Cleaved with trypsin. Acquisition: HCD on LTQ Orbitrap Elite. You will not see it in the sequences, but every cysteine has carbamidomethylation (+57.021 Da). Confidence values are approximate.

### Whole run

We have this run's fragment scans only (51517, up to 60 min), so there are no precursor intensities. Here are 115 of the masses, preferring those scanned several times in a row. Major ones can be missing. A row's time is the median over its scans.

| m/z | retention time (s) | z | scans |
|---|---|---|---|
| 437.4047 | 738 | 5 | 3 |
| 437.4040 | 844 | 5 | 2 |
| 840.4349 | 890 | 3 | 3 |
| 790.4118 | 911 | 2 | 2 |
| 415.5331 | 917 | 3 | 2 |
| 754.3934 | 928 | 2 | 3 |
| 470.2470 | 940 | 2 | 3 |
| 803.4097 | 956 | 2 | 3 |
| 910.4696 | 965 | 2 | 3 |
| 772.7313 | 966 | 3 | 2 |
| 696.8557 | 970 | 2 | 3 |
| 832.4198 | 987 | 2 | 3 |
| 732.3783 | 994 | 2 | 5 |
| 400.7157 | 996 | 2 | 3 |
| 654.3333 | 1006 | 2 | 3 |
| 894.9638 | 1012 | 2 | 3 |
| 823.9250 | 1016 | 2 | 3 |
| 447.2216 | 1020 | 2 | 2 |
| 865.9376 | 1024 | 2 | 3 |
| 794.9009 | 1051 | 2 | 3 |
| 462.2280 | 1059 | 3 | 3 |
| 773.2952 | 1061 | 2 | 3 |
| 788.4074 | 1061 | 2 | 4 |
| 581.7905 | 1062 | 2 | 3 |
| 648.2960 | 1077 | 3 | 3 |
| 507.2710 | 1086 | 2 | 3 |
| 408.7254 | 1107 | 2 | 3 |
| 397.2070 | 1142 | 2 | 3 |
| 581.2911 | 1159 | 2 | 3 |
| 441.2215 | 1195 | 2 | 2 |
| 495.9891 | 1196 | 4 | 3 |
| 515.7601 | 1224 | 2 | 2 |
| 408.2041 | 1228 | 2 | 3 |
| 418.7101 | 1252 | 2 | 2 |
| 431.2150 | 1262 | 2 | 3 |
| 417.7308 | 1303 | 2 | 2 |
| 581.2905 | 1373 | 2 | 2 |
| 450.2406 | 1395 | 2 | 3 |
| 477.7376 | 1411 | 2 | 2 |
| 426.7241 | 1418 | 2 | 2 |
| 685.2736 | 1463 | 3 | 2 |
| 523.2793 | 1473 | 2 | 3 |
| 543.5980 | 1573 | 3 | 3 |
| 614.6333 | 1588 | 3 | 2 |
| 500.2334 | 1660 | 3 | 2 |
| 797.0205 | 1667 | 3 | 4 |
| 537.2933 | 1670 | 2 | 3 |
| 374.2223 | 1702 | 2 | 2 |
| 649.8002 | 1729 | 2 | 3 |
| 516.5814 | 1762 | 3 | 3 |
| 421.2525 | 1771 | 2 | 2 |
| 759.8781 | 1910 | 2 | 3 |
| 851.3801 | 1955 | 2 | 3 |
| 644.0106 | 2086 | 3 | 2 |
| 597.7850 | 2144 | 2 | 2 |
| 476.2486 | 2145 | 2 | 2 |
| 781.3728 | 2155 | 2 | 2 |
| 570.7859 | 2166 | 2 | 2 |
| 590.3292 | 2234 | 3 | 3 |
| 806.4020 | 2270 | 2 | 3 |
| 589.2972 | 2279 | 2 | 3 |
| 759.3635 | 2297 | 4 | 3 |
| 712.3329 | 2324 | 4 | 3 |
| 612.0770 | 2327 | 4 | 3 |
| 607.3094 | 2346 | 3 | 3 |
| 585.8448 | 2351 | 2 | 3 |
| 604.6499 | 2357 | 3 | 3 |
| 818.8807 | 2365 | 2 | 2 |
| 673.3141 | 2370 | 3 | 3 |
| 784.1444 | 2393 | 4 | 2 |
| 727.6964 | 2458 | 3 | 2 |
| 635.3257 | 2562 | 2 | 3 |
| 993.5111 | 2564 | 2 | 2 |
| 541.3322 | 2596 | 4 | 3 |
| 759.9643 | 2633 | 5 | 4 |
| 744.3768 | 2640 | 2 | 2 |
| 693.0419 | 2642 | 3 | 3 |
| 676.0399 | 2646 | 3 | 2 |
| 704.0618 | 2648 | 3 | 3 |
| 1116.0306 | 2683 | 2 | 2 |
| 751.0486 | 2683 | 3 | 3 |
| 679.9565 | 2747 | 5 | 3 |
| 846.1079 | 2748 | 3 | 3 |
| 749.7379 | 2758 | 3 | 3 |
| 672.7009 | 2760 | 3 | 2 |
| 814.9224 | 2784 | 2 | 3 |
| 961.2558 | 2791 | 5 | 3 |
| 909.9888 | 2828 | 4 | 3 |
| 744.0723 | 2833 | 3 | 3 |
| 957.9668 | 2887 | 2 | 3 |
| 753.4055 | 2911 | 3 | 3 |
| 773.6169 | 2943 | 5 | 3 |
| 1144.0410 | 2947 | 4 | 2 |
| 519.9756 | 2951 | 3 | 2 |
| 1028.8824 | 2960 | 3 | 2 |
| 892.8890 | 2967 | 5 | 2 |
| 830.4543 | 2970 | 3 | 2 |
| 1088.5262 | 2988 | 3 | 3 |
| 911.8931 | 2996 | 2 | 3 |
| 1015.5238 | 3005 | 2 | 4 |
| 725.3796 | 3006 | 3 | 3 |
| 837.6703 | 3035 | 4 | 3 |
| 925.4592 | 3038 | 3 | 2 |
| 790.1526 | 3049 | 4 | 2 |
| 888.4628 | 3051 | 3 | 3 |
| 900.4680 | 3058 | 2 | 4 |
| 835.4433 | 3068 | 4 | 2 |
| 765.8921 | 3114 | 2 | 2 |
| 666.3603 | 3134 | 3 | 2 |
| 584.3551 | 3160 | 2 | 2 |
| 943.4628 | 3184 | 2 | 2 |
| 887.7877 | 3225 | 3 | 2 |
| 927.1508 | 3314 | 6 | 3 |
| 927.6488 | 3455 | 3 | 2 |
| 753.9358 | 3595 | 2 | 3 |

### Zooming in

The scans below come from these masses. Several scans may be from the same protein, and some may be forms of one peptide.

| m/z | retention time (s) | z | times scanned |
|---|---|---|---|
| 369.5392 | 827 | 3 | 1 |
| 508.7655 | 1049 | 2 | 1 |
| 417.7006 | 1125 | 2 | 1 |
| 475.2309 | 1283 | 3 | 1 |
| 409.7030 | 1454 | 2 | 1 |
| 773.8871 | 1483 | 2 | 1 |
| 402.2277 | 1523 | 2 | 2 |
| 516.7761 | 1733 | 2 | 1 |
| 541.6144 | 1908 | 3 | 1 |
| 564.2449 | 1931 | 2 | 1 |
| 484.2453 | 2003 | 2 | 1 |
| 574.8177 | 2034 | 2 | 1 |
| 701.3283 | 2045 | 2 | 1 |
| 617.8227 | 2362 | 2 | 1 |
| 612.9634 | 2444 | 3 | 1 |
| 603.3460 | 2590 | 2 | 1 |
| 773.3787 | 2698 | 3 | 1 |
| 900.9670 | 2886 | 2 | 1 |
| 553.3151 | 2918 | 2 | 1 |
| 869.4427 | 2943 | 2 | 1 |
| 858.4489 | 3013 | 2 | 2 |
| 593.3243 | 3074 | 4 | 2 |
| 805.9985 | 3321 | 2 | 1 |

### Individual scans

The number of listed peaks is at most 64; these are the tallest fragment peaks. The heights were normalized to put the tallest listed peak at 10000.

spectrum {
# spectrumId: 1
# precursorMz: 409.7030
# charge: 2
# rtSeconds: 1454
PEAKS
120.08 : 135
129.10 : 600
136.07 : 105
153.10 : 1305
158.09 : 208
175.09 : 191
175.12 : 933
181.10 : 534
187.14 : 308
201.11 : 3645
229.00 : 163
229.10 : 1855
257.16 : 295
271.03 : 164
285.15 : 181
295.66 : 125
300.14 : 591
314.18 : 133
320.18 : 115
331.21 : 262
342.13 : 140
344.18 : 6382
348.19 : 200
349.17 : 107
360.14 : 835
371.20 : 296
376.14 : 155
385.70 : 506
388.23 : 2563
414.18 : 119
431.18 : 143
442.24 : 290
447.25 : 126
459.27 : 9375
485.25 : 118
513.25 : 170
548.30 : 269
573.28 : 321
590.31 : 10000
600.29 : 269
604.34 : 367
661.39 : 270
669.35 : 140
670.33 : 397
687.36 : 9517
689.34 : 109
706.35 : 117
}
First choice: MPMAGGVR (0.99)
Annotation:
  175.12 y1
  331.21 y3
  388.23 y4
  459.27 y5
  590.31 y6
  295.66 y6++
  687.36 y7
  344.18 y7++
  229.10 b2
  360.14 b3
  431.18 b4
  158.09 y1-NH3
  257.16 y2-NH3
  314.18 y3-NH3
  371.20 y4-NH3
  442.24 y5-NH3
  573.28 y6-NH3
  670.33 y7-NH3
  342.13 b3-H2O
  201.11 a2
  285.15 internal AGGV
  300.14 internal PMA
  414.18 internal PMAGG
  513.25 internal PMAGGV

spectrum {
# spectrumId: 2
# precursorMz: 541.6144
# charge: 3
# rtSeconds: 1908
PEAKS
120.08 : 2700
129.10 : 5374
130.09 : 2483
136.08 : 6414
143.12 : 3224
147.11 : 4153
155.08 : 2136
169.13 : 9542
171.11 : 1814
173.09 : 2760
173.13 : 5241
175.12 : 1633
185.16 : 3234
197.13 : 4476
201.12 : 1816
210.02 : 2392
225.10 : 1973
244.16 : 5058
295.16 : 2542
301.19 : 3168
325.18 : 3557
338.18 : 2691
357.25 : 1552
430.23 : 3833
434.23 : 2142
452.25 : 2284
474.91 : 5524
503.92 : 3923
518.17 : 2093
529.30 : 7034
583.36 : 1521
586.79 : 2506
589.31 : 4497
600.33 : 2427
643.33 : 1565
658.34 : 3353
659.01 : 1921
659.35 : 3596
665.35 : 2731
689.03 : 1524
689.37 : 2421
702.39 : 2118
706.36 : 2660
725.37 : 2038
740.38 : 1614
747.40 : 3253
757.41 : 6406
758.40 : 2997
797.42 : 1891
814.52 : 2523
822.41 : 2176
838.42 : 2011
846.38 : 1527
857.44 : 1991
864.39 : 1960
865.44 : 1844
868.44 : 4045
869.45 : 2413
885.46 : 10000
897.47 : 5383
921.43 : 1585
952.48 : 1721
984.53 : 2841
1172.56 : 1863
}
First choice: ISHLGYSYIHGTFK (0.99)
Annotation:
  147.11 y1
  452.25 y4
  589.31 y5
  295.16 y5++
  702.39 y6
  865.44 y7
  952.48 y8
  1172.56 y10
  586.79 y10++
  643.33 y11++
  474.91 y12+++
  503.92 y13+++
  201.12 b2
  338.18 b3
  921.43 b8
  129.10 y1-H2O
  130.09 y1-NH3
  740.38 b7-H2O
  173.13 a2
  120.08 immonium F
  136.08 immonium Y

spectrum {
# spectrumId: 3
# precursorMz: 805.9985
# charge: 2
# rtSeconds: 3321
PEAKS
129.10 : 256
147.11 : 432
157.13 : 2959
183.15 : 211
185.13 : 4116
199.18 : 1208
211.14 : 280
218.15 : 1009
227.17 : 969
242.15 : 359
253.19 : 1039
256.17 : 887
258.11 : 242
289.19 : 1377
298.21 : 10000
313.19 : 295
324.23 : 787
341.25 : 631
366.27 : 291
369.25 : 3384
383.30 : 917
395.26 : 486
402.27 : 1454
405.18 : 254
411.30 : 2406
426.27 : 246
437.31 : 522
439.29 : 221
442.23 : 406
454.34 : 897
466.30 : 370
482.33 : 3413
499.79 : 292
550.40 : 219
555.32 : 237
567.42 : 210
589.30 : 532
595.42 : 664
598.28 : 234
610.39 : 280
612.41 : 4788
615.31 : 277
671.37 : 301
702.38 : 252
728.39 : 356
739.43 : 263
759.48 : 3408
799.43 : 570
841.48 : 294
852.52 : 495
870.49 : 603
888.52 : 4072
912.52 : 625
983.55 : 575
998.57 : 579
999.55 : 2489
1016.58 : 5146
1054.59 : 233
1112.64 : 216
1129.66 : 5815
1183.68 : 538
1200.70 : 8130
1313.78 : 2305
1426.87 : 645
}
First choice: AILIALQEFPILAAK (0.99)
Annotation:
  147.11 y1
  218.15 y2
  289.19 y3
  402.27 y4
  612.41 y6
  759.48 y7
  888.52 y8
  1016.58 y9
  1129.66 y10
  1200.70 y11
  1313.78 y12
  1426.87 y13
  185.13 b2
  298.21 b3
  411.30 b4
  482.33 b5
  595.42 b6
  852.52 b8
  129.10 y1-H2O
  998.57 y9-H2O
  999.55 y9-NH3
  499.79 y9-H2O++
  1112.64 y10-NH3
  1183.68 y11-NH3
  157.13 a2
  383.30 a4
  454.34 a5
  567.42 a6
  183.15 internal PI-CO
  199.18 internal IL-CO
  211.14 internal PI
  227.17 internal IL
  242.15 internal LQ
  256.17 internal LAA
  258.11 internal QE
  313.19 internal ALQ
  324.23 internal PIL
  369.25 internal ILAA
  395.26 internal PILA
  405.18 internal QEF
  426.27 internal IALQ
  442.23 internal ALQE
  466.30 internal PILAA

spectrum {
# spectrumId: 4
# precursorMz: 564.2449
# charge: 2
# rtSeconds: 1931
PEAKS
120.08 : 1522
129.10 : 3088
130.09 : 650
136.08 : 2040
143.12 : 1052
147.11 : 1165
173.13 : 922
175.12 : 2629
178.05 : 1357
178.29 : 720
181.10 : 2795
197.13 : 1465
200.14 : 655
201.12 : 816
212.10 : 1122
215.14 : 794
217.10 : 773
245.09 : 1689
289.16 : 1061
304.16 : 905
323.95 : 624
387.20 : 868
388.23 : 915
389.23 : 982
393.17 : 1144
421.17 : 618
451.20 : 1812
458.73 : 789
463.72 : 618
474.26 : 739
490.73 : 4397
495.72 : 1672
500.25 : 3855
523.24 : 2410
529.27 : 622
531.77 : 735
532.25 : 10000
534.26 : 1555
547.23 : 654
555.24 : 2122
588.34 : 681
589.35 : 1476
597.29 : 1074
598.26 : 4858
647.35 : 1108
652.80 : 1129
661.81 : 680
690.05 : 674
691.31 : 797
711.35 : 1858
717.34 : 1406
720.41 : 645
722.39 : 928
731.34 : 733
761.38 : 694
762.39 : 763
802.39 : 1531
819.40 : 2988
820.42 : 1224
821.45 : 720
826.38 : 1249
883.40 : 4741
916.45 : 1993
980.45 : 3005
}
First choice: M(+15.99)PGDLFM(+15.99)ER (0.99)
Annotation:
  175.12 y1
  304.16 y2
  451.20 y3
  598.26 y4
  711.35 y5
  826.38 y6
  883.40 y7
  980.45 y8
  490.73 y8++
  245.09 b2
  387.20 y3-CH4SO
  534.26 y4-CH4SO
  647.35 y5-CH4SO
  819.40 y7-CH4SO
  916.45 y8-CH4SO
  458.73 y8-CH4SO++
  181.10 b2-CH4SO
  217.10 a2
  532.25 p-CH4SO++
  555.24 p-H2O++
  120.08 immonium F

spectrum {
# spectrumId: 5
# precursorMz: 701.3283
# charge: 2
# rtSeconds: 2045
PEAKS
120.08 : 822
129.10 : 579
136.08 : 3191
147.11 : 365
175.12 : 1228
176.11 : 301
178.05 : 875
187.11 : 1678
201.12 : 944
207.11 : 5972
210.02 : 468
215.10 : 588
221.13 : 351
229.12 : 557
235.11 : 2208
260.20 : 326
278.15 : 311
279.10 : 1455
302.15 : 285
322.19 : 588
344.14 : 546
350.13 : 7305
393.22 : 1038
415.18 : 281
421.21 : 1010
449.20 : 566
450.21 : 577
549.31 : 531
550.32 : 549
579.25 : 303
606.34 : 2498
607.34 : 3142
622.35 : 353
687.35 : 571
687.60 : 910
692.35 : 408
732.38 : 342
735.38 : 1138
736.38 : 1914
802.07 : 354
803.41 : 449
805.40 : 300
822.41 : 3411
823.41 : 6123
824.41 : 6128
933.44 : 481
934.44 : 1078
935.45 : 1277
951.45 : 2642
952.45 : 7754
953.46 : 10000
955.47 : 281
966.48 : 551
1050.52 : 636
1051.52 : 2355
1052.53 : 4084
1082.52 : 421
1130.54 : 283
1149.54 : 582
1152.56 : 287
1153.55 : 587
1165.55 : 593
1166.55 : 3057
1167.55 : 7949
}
First choice: no reliable match
Seems to contain ions of: AYDVESEGGVAFR, 2+, precursor 700.33. Ions: y1 175.12, b2 235.11, y2 322.19, b3 350.13, y3 393.22, b4 449.20, y5 549.31, y6 606.34, y7 735.38, y8 822.41, y9 951.45, y10 1050.52, y11 1165.55

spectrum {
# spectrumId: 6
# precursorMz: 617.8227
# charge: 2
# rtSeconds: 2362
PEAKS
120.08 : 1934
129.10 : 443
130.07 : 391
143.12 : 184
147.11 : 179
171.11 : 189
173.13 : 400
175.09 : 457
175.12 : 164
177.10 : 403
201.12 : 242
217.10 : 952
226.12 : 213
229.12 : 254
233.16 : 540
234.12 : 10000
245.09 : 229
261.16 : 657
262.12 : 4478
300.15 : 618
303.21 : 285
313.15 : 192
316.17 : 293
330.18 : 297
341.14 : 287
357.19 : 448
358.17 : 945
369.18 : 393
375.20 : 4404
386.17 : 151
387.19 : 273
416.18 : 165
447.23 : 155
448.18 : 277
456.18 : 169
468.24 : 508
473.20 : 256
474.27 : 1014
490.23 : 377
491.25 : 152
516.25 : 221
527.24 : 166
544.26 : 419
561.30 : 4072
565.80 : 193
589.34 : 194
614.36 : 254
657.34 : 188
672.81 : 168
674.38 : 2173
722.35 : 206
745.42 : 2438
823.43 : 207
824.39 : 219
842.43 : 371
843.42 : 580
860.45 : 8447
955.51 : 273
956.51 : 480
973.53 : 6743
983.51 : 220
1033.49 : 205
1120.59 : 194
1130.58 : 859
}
First choice: NFIDAISVNNK (0.99)
Annotation:
  147.11 y1
  261.16 y2
  474.27 y4
  561.30 y5
  674.38 y6
  745.42 y7
  973.53 y9
  1120.59 y10
  262.12 b2
  375.20 b3
  490.23 b4
  860.45 b8
  129.10 y1-H2O
  955.51 y9-H2O
  956.51 y9-NH3
  245.09 b2-NH3
  357.19 b3-H2O
  358.17 b3-NH3
  473.20 b4-NH3
  842.43 b8-H2O
  843.42 b8-NH3
  234.12 a2
  173.13 internal IS-CO
  201.12 internal IS
  229.12 internal ID
  300.15 internal IDA
  387.19 internal DAIS
  447.23 internal FIDA
  120.08 immonium F

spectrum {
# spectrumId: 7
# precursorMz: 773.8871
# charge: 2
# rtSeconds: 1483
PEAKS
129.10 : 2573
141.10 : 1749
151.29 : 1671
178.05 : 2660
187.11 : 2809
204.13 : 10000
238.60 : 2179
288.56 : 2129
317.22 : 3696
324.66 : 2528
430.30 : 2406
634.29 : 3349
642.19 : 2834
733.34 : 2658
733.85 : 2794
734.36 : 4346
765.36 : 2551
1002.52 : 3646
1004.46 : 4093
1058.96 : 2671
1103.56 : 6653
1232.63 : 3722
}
First choice: VSQETNNQSELIGK (0.99)
Annotation:
  204.13 y2
  317.22 y3
  430.30 y4
  1002.52 y9
  1103.56 y10
  1232.63 y11
  187.11 b2
  129.10 y1-H2O
  765.36 p-NH3++

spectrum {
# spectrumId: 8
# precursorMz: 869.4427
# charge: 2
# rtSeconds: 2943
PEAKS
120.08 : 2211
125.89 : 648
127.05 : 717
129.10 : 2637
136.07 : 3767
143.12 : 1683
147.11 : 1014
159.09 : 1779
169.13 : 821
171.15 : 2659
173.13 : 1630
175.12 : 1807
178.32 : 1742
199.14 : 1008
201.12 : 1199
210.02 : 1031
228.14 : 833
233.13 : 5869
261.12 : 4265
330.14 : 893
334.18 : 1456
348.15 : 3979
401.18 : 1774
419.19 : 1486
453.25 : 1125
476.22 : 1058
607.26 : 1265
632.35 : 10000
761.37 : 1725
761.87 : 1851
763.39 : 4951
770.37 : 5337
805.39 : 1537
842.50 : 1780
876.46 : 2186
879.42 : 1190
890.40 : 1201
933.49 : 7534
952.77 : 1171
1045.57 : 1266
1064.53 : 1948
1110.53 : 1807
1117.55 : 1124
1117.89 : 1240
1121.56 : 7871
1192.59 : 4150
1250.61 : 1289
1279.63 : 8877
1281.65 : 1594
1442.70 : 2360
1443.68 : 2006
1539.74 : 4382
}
First choice: VVPYSAGMGLMPGGVFR (0.99)
Annotation:
  175.12 y1
  632.35 y6
  763.39 y7
  876.46 y8
  933.49 y9
  1064.53 y10
  1121.56 y11
  1192.59 y12
  1279.63 y13
  1442.70 y14
  1539.74 y15
  770.37 y15++
  199.14 b2
  805.39 b8
  761.37 y15-H2O++
  761.87 y15-NH3++
  171.15 a2
  233.13 internal PY-CO
  261.12 internal PY
  330.14 internal PYS-H2O
  348.15 internal PYS
  419.19 internal PYSA
  476.22 internal PYSAG
  120.08 immonium F
  136.07 immonium Y

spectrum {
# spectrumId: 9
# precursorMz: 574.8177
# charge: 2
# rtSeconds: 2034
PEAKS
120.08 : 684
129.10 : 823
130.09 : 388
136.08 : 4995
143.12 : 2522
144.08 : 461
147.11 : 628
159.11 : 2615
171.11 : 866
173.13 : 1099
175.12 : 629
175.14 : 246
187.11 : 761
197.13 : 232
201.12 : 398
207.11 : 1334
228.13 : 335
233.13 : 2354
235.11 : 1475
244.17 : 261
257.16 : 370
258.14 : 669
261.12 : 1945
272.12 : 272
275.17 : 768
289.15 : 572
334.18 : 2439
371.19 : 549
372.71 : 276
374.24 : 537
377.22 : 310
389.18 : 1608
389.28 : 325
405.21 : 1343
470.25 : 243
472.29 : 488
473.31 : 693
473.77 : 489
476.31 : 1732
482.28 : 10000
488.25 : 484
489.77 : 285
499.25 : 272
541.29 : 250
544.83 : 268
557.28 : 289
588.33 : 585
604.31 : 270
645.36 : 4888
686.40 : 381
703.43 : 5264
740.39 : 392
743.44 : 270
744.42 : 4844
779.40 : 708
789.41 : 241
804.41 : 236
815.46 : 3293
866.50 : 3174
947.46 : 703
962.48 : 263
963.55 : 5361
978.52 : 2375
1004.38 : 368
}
First choice: GIYAVGDVVQK (0.99)
Annotation:
  147.11 y1
  275.17 y2
  374.24 y3
  473.31 y4
  588.33 y5
  645.36 y6
  744.42 y7
  372.71 y7++
  815.46 y8
  978.52 y9
  489.77 y9++
  171.11 b2
  334.18 b3
  405.21 b4
  129.10 y1-H2O
  130.09 y1-NH3
  257.16 y2-H2O
  258.14 y2-NH3
  143.12 a2
  228.13 internal AVG
  272.12 internal VGD
  371.19 internal VGDV
  136.08 immonium Y

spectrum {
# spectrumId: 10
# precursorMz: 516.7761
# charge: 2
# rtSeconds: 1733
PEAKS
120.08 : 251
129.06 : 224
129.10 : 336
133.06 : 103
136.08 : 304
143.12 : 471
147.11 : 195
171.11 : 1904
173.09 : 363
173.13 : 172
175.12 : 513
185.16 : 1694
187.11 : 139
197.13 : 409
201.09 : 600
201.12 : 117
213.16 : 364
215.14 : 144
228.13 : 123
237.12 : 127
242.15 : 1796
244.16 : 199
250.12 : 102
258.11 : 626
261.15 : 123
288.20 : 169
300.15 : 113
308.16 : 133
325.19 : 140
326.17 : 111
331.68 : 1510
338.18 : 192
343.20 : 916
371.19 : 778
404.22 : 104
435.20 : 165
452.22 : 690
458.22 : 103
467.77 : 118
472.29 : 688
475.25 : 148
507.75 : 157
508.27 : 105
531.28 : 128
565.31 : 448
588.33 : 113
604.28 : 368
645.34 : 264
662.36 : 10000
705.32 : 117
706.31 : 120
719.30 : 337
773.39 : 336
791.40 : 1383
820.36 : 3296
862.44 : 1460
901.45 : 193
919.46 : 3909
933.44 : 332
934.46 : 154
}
First choice: LGAEPINYR (0.99)
Annotation:
  175.12 y1
  338.18 y2
  452.22 y3
  565.31 y4
  662.36 y5
  331.68 y5++
  791.40 y6
  862.44 y7
  919.46 y8
  171.11 b2
  242.15 b3
  371.19 b4
  435.20 y3-NH3
  645.34 y5-NH3
  773.39 y6-H2O
  901.45 y8-H2O
  143.12 a2
  343.20 a4
  129.06 internal GA
  173.09 internal AE-CO
  201.09 internal AE
  228.13 internal IN
  258.11 internal GAE
  325.19 internal PIN
  136.08 immonium Y

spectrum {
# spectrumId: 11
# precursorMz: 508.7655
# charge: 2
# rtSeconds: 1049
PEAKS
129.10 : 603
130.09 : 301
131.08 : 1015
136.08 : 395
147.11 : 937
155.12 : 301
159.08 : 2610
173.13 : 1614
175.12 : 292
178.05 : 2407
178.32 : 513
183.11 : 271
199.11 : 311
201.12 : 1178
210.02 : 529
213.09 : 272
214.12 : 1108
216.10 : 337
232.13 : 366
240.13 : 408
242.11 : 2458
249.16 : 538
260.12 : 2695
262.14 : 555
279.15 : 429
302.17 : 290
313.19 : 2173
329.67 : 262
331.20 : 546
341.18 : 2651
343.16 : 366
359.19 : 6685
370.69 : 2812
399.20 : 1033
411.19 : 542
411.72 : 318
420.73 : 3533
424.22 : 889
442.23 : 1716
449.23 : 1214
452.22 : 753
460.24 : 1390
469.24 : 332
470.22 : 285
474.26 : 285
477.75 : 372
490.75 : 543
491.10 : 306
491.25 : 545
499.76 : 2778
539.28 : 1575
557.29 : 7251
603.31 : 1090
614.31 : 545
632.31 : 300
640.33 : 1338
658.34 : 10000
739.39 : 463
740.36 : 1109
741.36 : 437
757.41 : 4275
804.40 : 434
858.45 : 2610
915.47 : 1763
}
First choice: TGTVTPTPDK (0.99)
Annotation:
  147.11 y1
  262.14 y2
  279.15 y5++
  329.67 y6++
  757.41 y7
  858.45 y8
  915.47 y9
  159.08 b2
  260.12 b3
  359.19 b4
  460.24 b5
  557.29 b6
  658.34 b7
  129.10 y1-H2O
  130.09 y1-NH3
  739.39 y7-H2O
  420.73 y8-H2O++
  449.23 y9-H2O++
  242.11 b3-H2O
  341.18 b4-H2O
  442.23 b5-H2O
  539.28 b6-H2O
  640.33 b7-H2O
  131.08 a2
  232.13 a3
  331.20 a4
  499.76 p-H2O++
  173.13 internal TV-CO
  183.11 internal TV-H2O
  199.11 internal TP
  201.12 internal TV
  213.09 internal PD
  302.17 internal TVT
  411.19 internal PTPD

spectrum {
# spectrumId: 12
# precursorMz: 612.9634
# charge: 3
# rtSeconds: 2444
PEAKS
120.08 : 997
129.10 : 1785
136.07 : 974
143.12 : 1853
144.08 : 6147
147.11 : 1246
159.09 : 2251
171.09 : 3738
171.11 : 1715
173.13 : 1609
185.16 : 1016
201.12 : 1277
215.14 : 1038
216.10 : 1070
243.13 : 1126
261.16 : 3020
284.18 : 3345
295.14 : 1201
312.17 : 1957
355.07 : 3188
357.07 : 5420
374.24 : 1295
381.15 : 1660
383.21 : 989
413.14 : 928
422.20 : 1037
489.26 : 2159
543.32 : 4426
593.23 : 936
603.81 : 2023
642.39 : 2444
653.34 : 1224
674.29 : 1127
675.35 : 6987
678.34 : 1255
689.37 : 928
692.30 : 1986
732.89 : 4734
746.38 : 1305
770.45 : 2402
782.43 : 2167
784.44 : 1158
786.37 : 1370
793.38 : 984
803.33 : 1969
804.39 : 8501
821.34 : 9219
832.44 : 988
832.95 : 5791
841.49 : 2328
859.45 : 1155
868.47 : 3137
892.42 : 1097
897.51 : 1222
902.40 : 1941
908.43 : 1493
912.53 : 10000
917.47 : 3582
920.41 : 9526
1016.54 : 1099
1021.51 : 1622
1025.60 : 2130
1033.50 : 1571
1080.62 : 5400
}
First choice: ENHPDVEVIEWDINK (0.99)
Annotation:
  147.11 y1
  261.16 y2
  374.24 y3
  489.26 y4
  675.35 y5
  804.39 y6
  917.47 y7
  1016.54 y8
  381.15 b3
  593.23 b5
  692.30 b6
  821.34 b7
  920.41 b8
  1033.50 b9
  129.10 y1-H2O
  786.37 y6-H2O
  674.29 b6-H2O
  803.33 b7-H2O
  902.40 b8-H2O
  216.10 a2
  159.09 immonium W

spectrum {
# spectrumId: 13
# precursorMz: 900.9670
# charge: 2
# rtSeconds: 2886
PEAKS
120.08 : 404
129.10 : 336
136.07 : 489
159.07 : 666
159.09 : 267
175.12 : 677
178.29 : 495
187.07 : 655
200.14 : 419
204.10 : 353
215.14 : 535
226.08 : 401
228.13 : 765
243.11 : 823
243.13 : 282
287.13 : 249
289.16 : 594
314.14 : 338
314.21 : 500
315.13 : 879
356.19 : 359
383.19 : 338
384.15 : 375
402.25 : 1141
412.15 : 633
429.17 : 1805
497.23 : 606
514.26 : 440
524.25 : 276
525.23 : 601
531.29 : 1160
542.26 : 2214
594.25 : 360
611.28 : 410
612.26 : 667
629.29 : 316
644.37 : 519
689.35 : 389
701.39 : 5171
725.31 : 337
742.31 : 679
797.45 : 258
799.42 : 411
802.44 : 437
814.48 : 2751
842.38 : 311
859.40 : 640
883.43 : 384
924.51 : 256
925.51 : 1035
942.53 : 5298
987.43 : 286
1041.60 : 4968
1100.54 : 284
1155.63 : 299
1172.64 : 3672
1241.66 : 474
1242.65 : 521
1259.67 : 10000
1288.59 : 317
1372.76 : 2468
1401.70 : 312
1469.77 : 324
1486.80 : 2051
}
First choice: DAQNLSMVQIGLEINR (0.99)
Annotation:
  175.12 y1
  289.16 y2
  402.25 y3
  531.29 y4
  644.37 y5
  701.39 y6
  814.48 y7
  942.53 y8
  1041.60 y9
  1172.64 y10
  1259.67 y11
  1372.76 y12
  1486.80 y13
  187.07 b2
  315.13 b3
  429.17 b4
  542.26 b5
  629.29 b6
  859.40 b8
  1100.54 b10
  514.26 y4-NH3
  797.45 y7-NH3
  925.51 y8-NH3
  1241.66 y11-H2O
  1242.65 y11-NH3
  1469.77 y13-NH3
  799.42 y14-NH3++
  412.15 b4-NH3
  525.23 b5-NH3
  611.28 b6-H2O
  612.26 b6-NH3
  742.31 b7-H2O
  842.38 b8-NH3
  159.07 a2
  287.13 a3
  200.14 internal NL-CO
  215.14 internal LE-CO
  228.13 internal NL
  243.11 internal QN
  243.13 internal LE
  314.14 internal AQN
  356.19 internal QNL

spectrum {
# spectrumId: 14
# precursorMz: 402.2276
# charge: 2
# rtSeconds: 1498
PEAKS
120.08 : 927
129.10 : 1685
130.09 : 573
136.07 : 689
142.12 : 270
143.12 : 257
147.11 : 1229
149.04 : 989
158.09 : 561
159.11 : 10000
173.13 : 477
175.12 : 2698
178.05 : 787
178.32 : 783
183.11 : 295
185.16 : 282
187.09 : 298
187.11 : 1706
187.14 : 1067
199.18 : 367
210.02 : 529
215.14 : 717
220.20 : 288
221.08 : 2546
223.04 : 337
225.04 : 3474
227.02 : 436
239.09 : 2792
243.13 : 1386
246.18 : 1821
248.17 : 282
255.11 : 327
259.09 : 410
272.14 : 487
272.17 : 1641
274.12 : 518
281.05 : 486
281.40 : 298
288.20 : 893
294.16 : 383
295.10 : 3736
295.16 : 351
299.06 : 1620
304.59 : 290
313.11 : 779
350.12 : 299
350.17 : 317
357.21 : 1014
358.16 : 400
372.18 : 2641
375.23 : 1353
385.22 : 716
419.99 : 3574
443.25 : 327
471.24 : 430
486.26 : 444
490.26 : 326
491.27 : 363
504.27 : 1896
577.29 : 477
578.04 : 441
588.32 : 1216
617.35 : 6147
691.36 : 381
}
First choice: SVIEEVK (0.98)
Annotation:
  147.11 y1
  246.18 y2
  375.23 y3
  504.27 y4
  617.35 y5
  187.11 b2
  129.10 y1-H2O
  130.09 y1-NH3
  357.21 y3-H2O
  486.26 y4-H2O
  159.11 a2
  358.16 internal EEV
  372.18 internal IEE
  471.24 internal VIEE

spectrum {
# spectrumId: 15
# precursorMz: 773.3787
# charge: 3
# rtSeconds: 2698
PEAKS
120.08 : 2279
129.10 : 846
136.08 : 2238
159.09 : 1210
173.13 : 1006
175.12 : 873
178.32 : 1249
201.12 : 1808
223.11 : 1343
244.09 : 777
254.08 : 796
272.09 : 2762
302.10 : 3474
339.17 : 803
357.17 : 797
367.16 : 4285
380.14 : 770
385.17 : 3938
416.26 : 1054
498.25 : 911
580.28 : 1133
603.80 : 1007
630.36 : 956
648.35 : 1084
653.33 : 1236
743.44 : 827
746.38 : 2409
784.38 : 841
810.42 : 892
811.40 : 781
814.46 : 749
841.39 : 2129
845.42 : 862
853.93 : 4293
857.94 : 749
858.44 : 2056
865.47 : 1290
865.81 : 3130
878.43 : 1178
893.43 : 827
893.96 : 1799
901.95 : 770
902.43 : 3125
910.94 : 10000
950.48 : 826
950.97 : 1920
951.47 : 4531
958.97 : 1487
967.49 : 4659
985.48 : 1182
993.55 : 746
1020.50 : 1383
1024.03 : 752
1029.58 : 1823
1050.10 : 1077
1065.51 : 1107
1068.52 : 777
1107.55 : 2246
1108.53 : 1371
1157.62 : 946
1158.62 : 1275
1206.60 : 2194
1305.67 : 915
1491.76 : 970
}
First choice: ADDIDAFCIHQGSAAIVDAVAR at M+3 (0.85)
Annotation:
  175.12 y1
  416.26 y4
  630.36 y6
  743.44 y7
  814.46 y8
  1029.58 y11
  1157.62 y12
  857.94 y16++
  950.97 y18++
  302.10 b3
  120.08 immonium F
  858.44 y16++ M+1
  951.47 y18++ M+1
  1158.62 y12 M+1

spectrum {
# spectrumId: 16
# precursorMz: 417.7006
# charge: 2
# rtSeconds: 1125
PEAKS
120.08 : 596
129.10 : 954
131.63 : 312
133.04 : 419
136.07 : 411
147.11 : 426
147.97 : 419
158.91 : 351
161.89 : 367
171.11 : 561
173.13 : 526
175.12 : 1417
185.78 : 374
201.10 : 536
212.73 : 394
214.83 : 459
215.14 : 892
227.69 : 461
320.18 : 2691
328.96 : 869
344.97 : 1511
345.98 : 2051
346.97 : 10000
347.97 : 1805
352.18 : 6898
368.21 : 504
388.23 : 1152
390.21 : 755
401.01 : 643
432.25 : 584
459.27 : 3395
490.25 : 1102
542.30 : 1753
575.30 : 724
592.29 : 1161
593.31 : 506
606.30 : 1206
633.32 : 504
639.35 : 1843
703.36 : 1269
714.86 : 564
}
Compared with scan 1, the neutral mass is about 16.00 Da heavier. Shared peaks include that scan's y1, y4 and y5. Moved by the same mass, divided by the ion's charge: that scan's y6 to 606.30, y7 to 703.36, y7++ to 352.18.
First choice: MPM(+15.99)AGGVR (0.99)
Annotation:
  175.12 y1
  388.23 y4
  459.27 y5
  606.30 y6
  703.36 y7
  352.18 y7++
  542.30 y6-CH4SO
  639.35 y7-CH4SO
  320.18 y7-CH4SO++
  201.10 a2

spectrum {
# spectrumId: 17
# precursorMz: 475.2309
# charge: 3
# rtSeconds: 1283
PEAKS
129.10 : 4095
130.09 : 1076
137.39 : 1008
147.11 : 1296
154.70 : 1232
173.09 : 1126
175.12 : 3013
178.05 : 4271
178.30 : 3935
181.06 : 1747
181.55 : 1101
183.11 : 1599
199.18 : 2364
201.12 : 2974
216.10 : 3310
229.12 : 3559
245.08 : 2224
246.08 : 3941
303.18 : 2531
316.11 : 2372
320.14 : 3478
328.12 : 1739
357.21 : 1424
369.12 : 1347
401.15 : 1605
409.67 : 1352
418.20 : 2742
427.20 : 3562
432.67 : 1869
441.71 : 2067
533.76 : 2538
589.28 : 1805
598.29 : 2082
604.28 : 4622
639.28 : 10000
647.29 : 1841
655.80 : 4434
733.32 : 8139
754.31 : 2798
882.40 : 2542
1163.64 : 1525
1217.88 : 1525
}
First choice: LDEALKDPDHDR (0.99)
Annotation:
  175.12 y1
  427.20 y3
  639.28 y5
  320.14 y5++
  754.31 y6
  882.40 y7
  441.71 y7++
  533.76 y9++
  598.29 y10++
  655.80 y11++
  229.12 b2
  589.28 y10-H2O++
  647.29 y11-NH3++
  201.12 a2
  245.08 internal DE
  316.11 internal DEA
  328.12 internal DPD
  357.21 internal LKD

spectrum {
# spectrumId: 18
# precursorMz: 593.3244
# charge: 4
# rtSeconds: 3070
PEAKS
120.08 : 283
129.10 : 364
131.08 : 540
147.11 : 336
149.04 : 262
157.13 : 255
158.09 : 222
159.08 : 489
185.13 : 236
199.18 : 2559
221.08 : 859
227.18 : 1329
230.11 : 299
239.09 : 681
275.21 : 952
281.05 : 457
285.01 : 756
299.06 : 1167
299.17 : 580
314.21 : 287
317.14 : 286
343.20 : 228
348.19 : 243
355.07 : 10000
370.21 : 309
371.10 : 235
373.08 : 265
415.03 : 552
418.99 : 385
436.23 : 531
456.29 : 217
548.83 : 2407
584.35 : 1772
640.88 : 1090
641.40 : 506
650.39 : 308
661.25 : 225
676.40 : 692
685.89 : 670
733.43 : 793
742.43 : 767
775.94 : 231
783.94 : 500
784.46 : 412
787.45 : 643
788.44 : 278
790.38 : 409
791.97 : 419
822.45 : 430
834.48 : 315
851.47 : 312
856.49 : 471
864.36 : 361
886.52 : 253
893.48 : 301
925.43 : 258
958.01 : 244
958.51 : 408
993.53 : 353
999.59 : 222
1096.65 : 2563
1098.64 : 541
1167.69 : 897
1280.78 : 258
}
First choice: ILSAASCTTNALAPLVHFLDKK (0.99)
Annotation:
  147.11 y1
  275.21 y2
  650.39 y5
  787.45 y6
  886.52 y7
  999.59 y8
  1096.65 y9
  548.83 y9++
  1167.69 y10
  584.35 y10++
  1280.78 y11
  640.88 y11++
  676.40 y12++
  733.43 y13++
  834.48 y15++
  958.01 y17++
  993.53 y18++
  227.18 b2
  314.21 b3
  456.29 b5
  129.10 y1-H2O
  199.18 a2
  131.08 internal SA-CO
  157.13 internal AL-CO
  159.08 internal SA
  185.13 internal AL
  230.11 internal SAA
  299.17 internal NAL
  317.14 internal TTN
  370.21 internal NALA
  120.08 immonium F
  958.51 y17++ M+1

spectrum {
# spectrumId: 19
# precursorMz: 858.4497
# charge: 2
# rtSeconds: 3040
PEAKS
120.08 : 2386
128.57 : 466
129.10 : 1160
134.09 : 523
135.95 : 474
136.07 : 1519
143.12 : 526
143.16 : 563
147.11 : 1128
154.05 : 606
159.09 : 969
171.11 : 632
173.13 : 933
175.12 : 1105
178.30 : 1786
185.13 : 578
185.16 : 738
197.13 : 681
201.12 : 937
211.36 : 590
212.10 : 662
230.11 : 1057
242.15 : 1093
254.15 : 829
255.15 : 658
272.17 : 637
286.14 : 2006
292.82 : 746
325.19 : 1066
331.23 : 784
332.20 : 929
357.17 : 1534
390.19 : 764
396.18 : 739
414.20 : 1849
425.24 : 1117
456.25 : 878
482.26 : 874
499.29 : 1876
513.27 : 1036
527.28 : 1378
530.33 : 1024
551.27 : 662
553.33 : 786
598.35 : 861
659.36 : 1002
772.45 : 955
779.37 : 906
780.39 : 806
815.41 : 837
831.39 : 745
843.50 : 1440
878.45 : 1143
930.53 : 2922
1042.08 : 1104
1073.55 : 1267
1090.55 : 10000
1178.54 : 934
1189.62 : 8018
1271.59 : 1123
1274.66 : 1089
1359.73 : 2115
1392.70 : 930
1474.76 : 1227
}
First choice: AGLDGLVCSALEAQALK (0.99)
Annotation:
  147.11 y1
  331.23 y3
  530.33 y5
  659.36 y6
  772.45 y7
  843.50 y8
  930.53 y9
  1090.55 y10
  1189.62 y11
  1359.73 y13
  1474.76 y14
  242.15 b3
  357.17 b4
  414.20 b5
  527.28 b6
  129.10 y1-H2O
  1073.55 y10-NH3
  396.18 b5-H2O
  499.29 a6
  143.12 internal GL-CO
  171.11 internal GL
  185.13 internal AL
  286.14 internal GLD

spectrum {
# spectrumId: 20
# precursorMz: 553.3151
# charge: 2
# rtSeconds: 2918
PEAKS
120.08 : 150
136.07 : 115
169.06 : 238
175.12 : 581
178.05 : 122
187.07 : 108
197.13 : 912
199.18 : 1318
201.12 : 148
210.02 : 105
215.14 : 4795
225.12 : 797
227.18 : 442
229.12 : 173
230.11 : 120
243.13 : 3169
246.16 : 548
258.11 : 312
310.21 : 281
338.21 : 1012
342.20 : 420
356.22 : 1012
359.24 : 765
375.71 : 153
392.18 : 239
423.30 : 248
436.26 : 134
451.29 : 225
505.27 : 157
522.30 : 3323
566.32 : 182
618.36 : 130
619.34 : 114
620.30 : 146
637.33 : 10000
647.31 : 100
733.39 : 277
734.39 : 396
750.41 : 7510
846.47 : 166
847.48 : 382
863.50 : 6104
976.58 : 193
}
First choice: ELLIDYLAR (0.99)
Annotation:
  175.12 y1
  246.16 y2
  359.24 y3
  522.30 y4
  637.33 y5
  750.41 y6
  375.71 y6++
  863.50 y7
  976.58 y8
  243.13 b2
  356.22 b3
  620.30 y5-NH3
  733.39 y6-NH3
  846.47 y7-NH3
  225.12 b2-H2O
  338.21 b3-H2O
  451.29 b4-H2O
  566.32 b5-H2O
  215.14 a2
  199.18 internal LL-CO
  227.18 internal LL
  342.20 internal LID
  392.18 internal IDY
  505.27 internal LIDY
  136.07 immonium Y

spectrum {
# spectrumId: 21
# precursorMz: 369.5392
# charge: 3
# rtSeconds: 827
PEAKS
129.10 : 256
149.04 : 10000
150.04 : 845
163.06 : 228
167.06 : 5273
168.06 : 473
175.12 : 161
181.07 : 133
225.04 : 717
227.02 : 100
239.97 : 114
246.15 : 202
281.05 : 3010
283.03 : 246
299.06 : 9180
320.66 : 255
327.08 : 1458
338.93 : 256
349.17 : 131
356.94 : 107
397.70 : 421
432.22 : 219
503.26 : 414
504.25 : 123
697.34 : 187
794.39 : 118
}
First choice: KLAPGHAGEAR (0.90)
Annotation:
  175.12 y1
  246.15 y2
  432.22 y4
  503.26 y5
  320.66 y6++
  697.34 y7
  349.17 y7++
  794.39 y8
  397.70 y8++

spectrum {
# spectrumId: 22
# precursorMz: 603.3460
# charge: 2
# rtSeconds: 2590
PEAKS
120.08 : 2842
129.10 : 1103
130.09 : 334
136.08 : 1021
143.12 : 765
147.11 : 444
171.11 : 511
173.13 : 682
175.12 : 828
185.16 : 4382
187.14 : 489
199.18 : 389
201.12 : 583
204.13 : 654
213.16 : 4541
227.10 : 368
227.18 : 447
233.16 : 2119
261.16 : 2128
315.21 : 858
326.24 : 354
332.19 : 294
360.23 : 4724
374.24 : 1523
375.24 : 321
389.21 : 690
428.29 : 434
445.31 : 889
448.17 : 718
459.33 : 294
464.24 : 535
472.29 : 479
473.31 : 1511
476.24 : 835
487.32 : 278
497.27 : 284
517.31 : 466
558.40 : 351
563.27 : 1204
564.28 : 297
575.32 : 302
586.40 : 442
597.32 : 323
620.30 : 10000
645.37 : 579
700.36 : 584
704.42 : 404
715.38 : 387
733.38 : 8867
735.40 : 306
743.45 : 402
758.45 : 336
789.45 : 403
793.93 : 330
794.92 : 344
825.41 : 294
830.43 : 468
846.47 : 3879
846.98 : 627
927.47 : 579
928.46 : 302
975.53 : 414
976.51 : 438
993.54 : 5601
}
First choice: VLFLLGSSGQGK (0.99)
Annotation:
  147.11 y1
  204.13 y2
  332.19 y3
  389.21 y4
  476.24 y5
  563.27 y6
  620.30 y7
  733.38 y8
  846.47 y9
  993.54 y10
  497.27 y10++
  213.16 b2
  360.23 b3
  473.31 b4
  586.40 b5
  129.10 y1-H2O
  130.09 y1-NH3
  715.38 y8-H2O
  975.53 y10-H2O
  976.51 y10-NH3
  185.16 a2
  445.31 a4
  558.40 a5
  143.12 internal LG-CO
  171.11 internal LG
  199.18 internal LL-CO
  227.18 internal LL
  233.16 internal LF-CO
  261.16 internal LF
  374.24 internal LFL
  487.32 internal LFLL
  120.08 immonium F

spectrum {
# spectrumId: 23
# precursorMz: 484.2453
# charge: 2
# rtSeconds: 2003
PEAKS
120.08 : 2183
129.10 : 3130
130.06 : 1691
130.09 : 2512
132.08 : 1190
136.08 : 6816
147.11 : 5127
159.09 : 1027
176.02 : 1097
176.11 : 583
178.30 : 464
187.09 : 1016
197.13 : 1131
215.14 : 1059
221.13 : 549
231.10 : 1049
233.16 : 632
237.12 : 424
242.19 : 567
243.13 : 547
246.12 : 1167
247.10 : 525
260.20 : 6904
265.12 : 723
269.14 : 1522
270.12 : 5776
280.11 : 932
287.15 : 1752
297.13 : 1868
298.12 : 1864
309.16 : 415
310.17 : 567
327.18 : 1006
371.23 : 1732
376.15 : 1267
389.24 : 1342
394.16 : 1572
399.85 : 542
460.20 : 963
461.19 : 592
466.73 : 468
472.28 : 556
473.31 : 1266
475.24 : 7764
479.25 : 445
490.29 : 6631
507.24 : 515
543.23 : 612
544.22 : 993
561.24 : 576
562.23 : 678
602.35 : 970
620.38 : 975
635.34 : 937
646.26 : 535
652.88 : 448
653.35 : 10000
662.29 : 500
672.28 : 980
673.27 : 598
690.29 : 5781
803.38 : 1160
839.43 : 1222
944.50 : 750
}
First choice: QWYTEIK (0.99)
Annotation:
  147.11 y1
  260.20 y2
  389.24 y3
  490.29 y4
  653.35 y5
  327.18 y5++
  839.43 y6
  129.10 y1-H2O
  130.09 y1-NH3
  242.19 y2-H2O
  371.23 y3-H2O
  635.34 y5-H2O
  297.13 b2-H2O
  298.12 b2-NH3
  460.20 b3-H2O
  461.19 b3-NH3
  561.24 b4-H2O
  562.23 b4-NH3
  690.29 b5-H2O
  803.38 b6-H2O
  287.15 a2
  475.24 p-H2O++
  215.14 internal EI-CO
  231.10 internal TE
  237.12 internal YT-CO
  243.13 internal EI
  265.12 internal YT
  376.15 internal YTE-H2O
  394.16 internal YTE
  507.24 internal YTEI
  136.08 immonium Y
  159.09 immonium W

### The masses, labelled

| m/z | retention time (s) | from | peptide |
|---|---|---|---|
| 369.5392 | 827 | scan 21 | KLAPGHAGEAR |
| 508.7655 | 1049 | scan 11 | TGTVTPTPDK |
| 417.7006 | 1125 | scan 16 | MPM(+15.99)AGGVR |
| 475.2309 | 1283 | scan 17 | LDEALKDPDHDR |
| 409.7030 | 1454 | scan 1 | MPMAGGVR |
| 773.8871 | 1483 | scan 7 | VSQETNNQSELIGK |
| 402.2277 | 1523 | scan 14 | SVIEEVK |
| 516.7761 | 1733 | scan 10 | LGAEPINYR |
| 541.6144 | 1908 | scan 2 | ISHLGYSYIHGTFK |
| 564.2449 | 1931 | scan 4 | M(+15.99)PGDLFM(+15.99)ER |
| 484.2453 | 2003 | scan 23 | QWYTEIK |
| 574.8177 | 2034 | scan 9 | GIYAVGDVVQK |
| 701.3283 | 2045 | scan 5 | unknown |
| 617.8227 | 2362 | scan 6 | NFIDAISVNNK |
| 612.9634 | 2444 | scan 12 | ENHPDVEVIEWDINK |
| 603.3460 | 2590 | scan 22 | VLFLLGSSGQGK |
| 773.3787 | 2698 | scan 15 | ADDIDAFCIHQGSAAIVDAVAR at M+3 |
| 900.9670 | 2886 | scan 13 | DAQNLSMVQIGLEINR |
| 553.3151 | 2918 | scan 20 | ELLIDYLAR |
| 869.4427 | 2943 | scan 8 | VVPYSAGMGLMPGGVFR |
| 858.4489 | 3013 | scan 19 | AGLDGLVCSALEAQALK |
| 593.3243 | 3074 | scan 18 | ILSAASCTTNALAPLVHFLDKK |
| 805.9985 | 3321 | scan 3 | AILIALQEFPILAAK |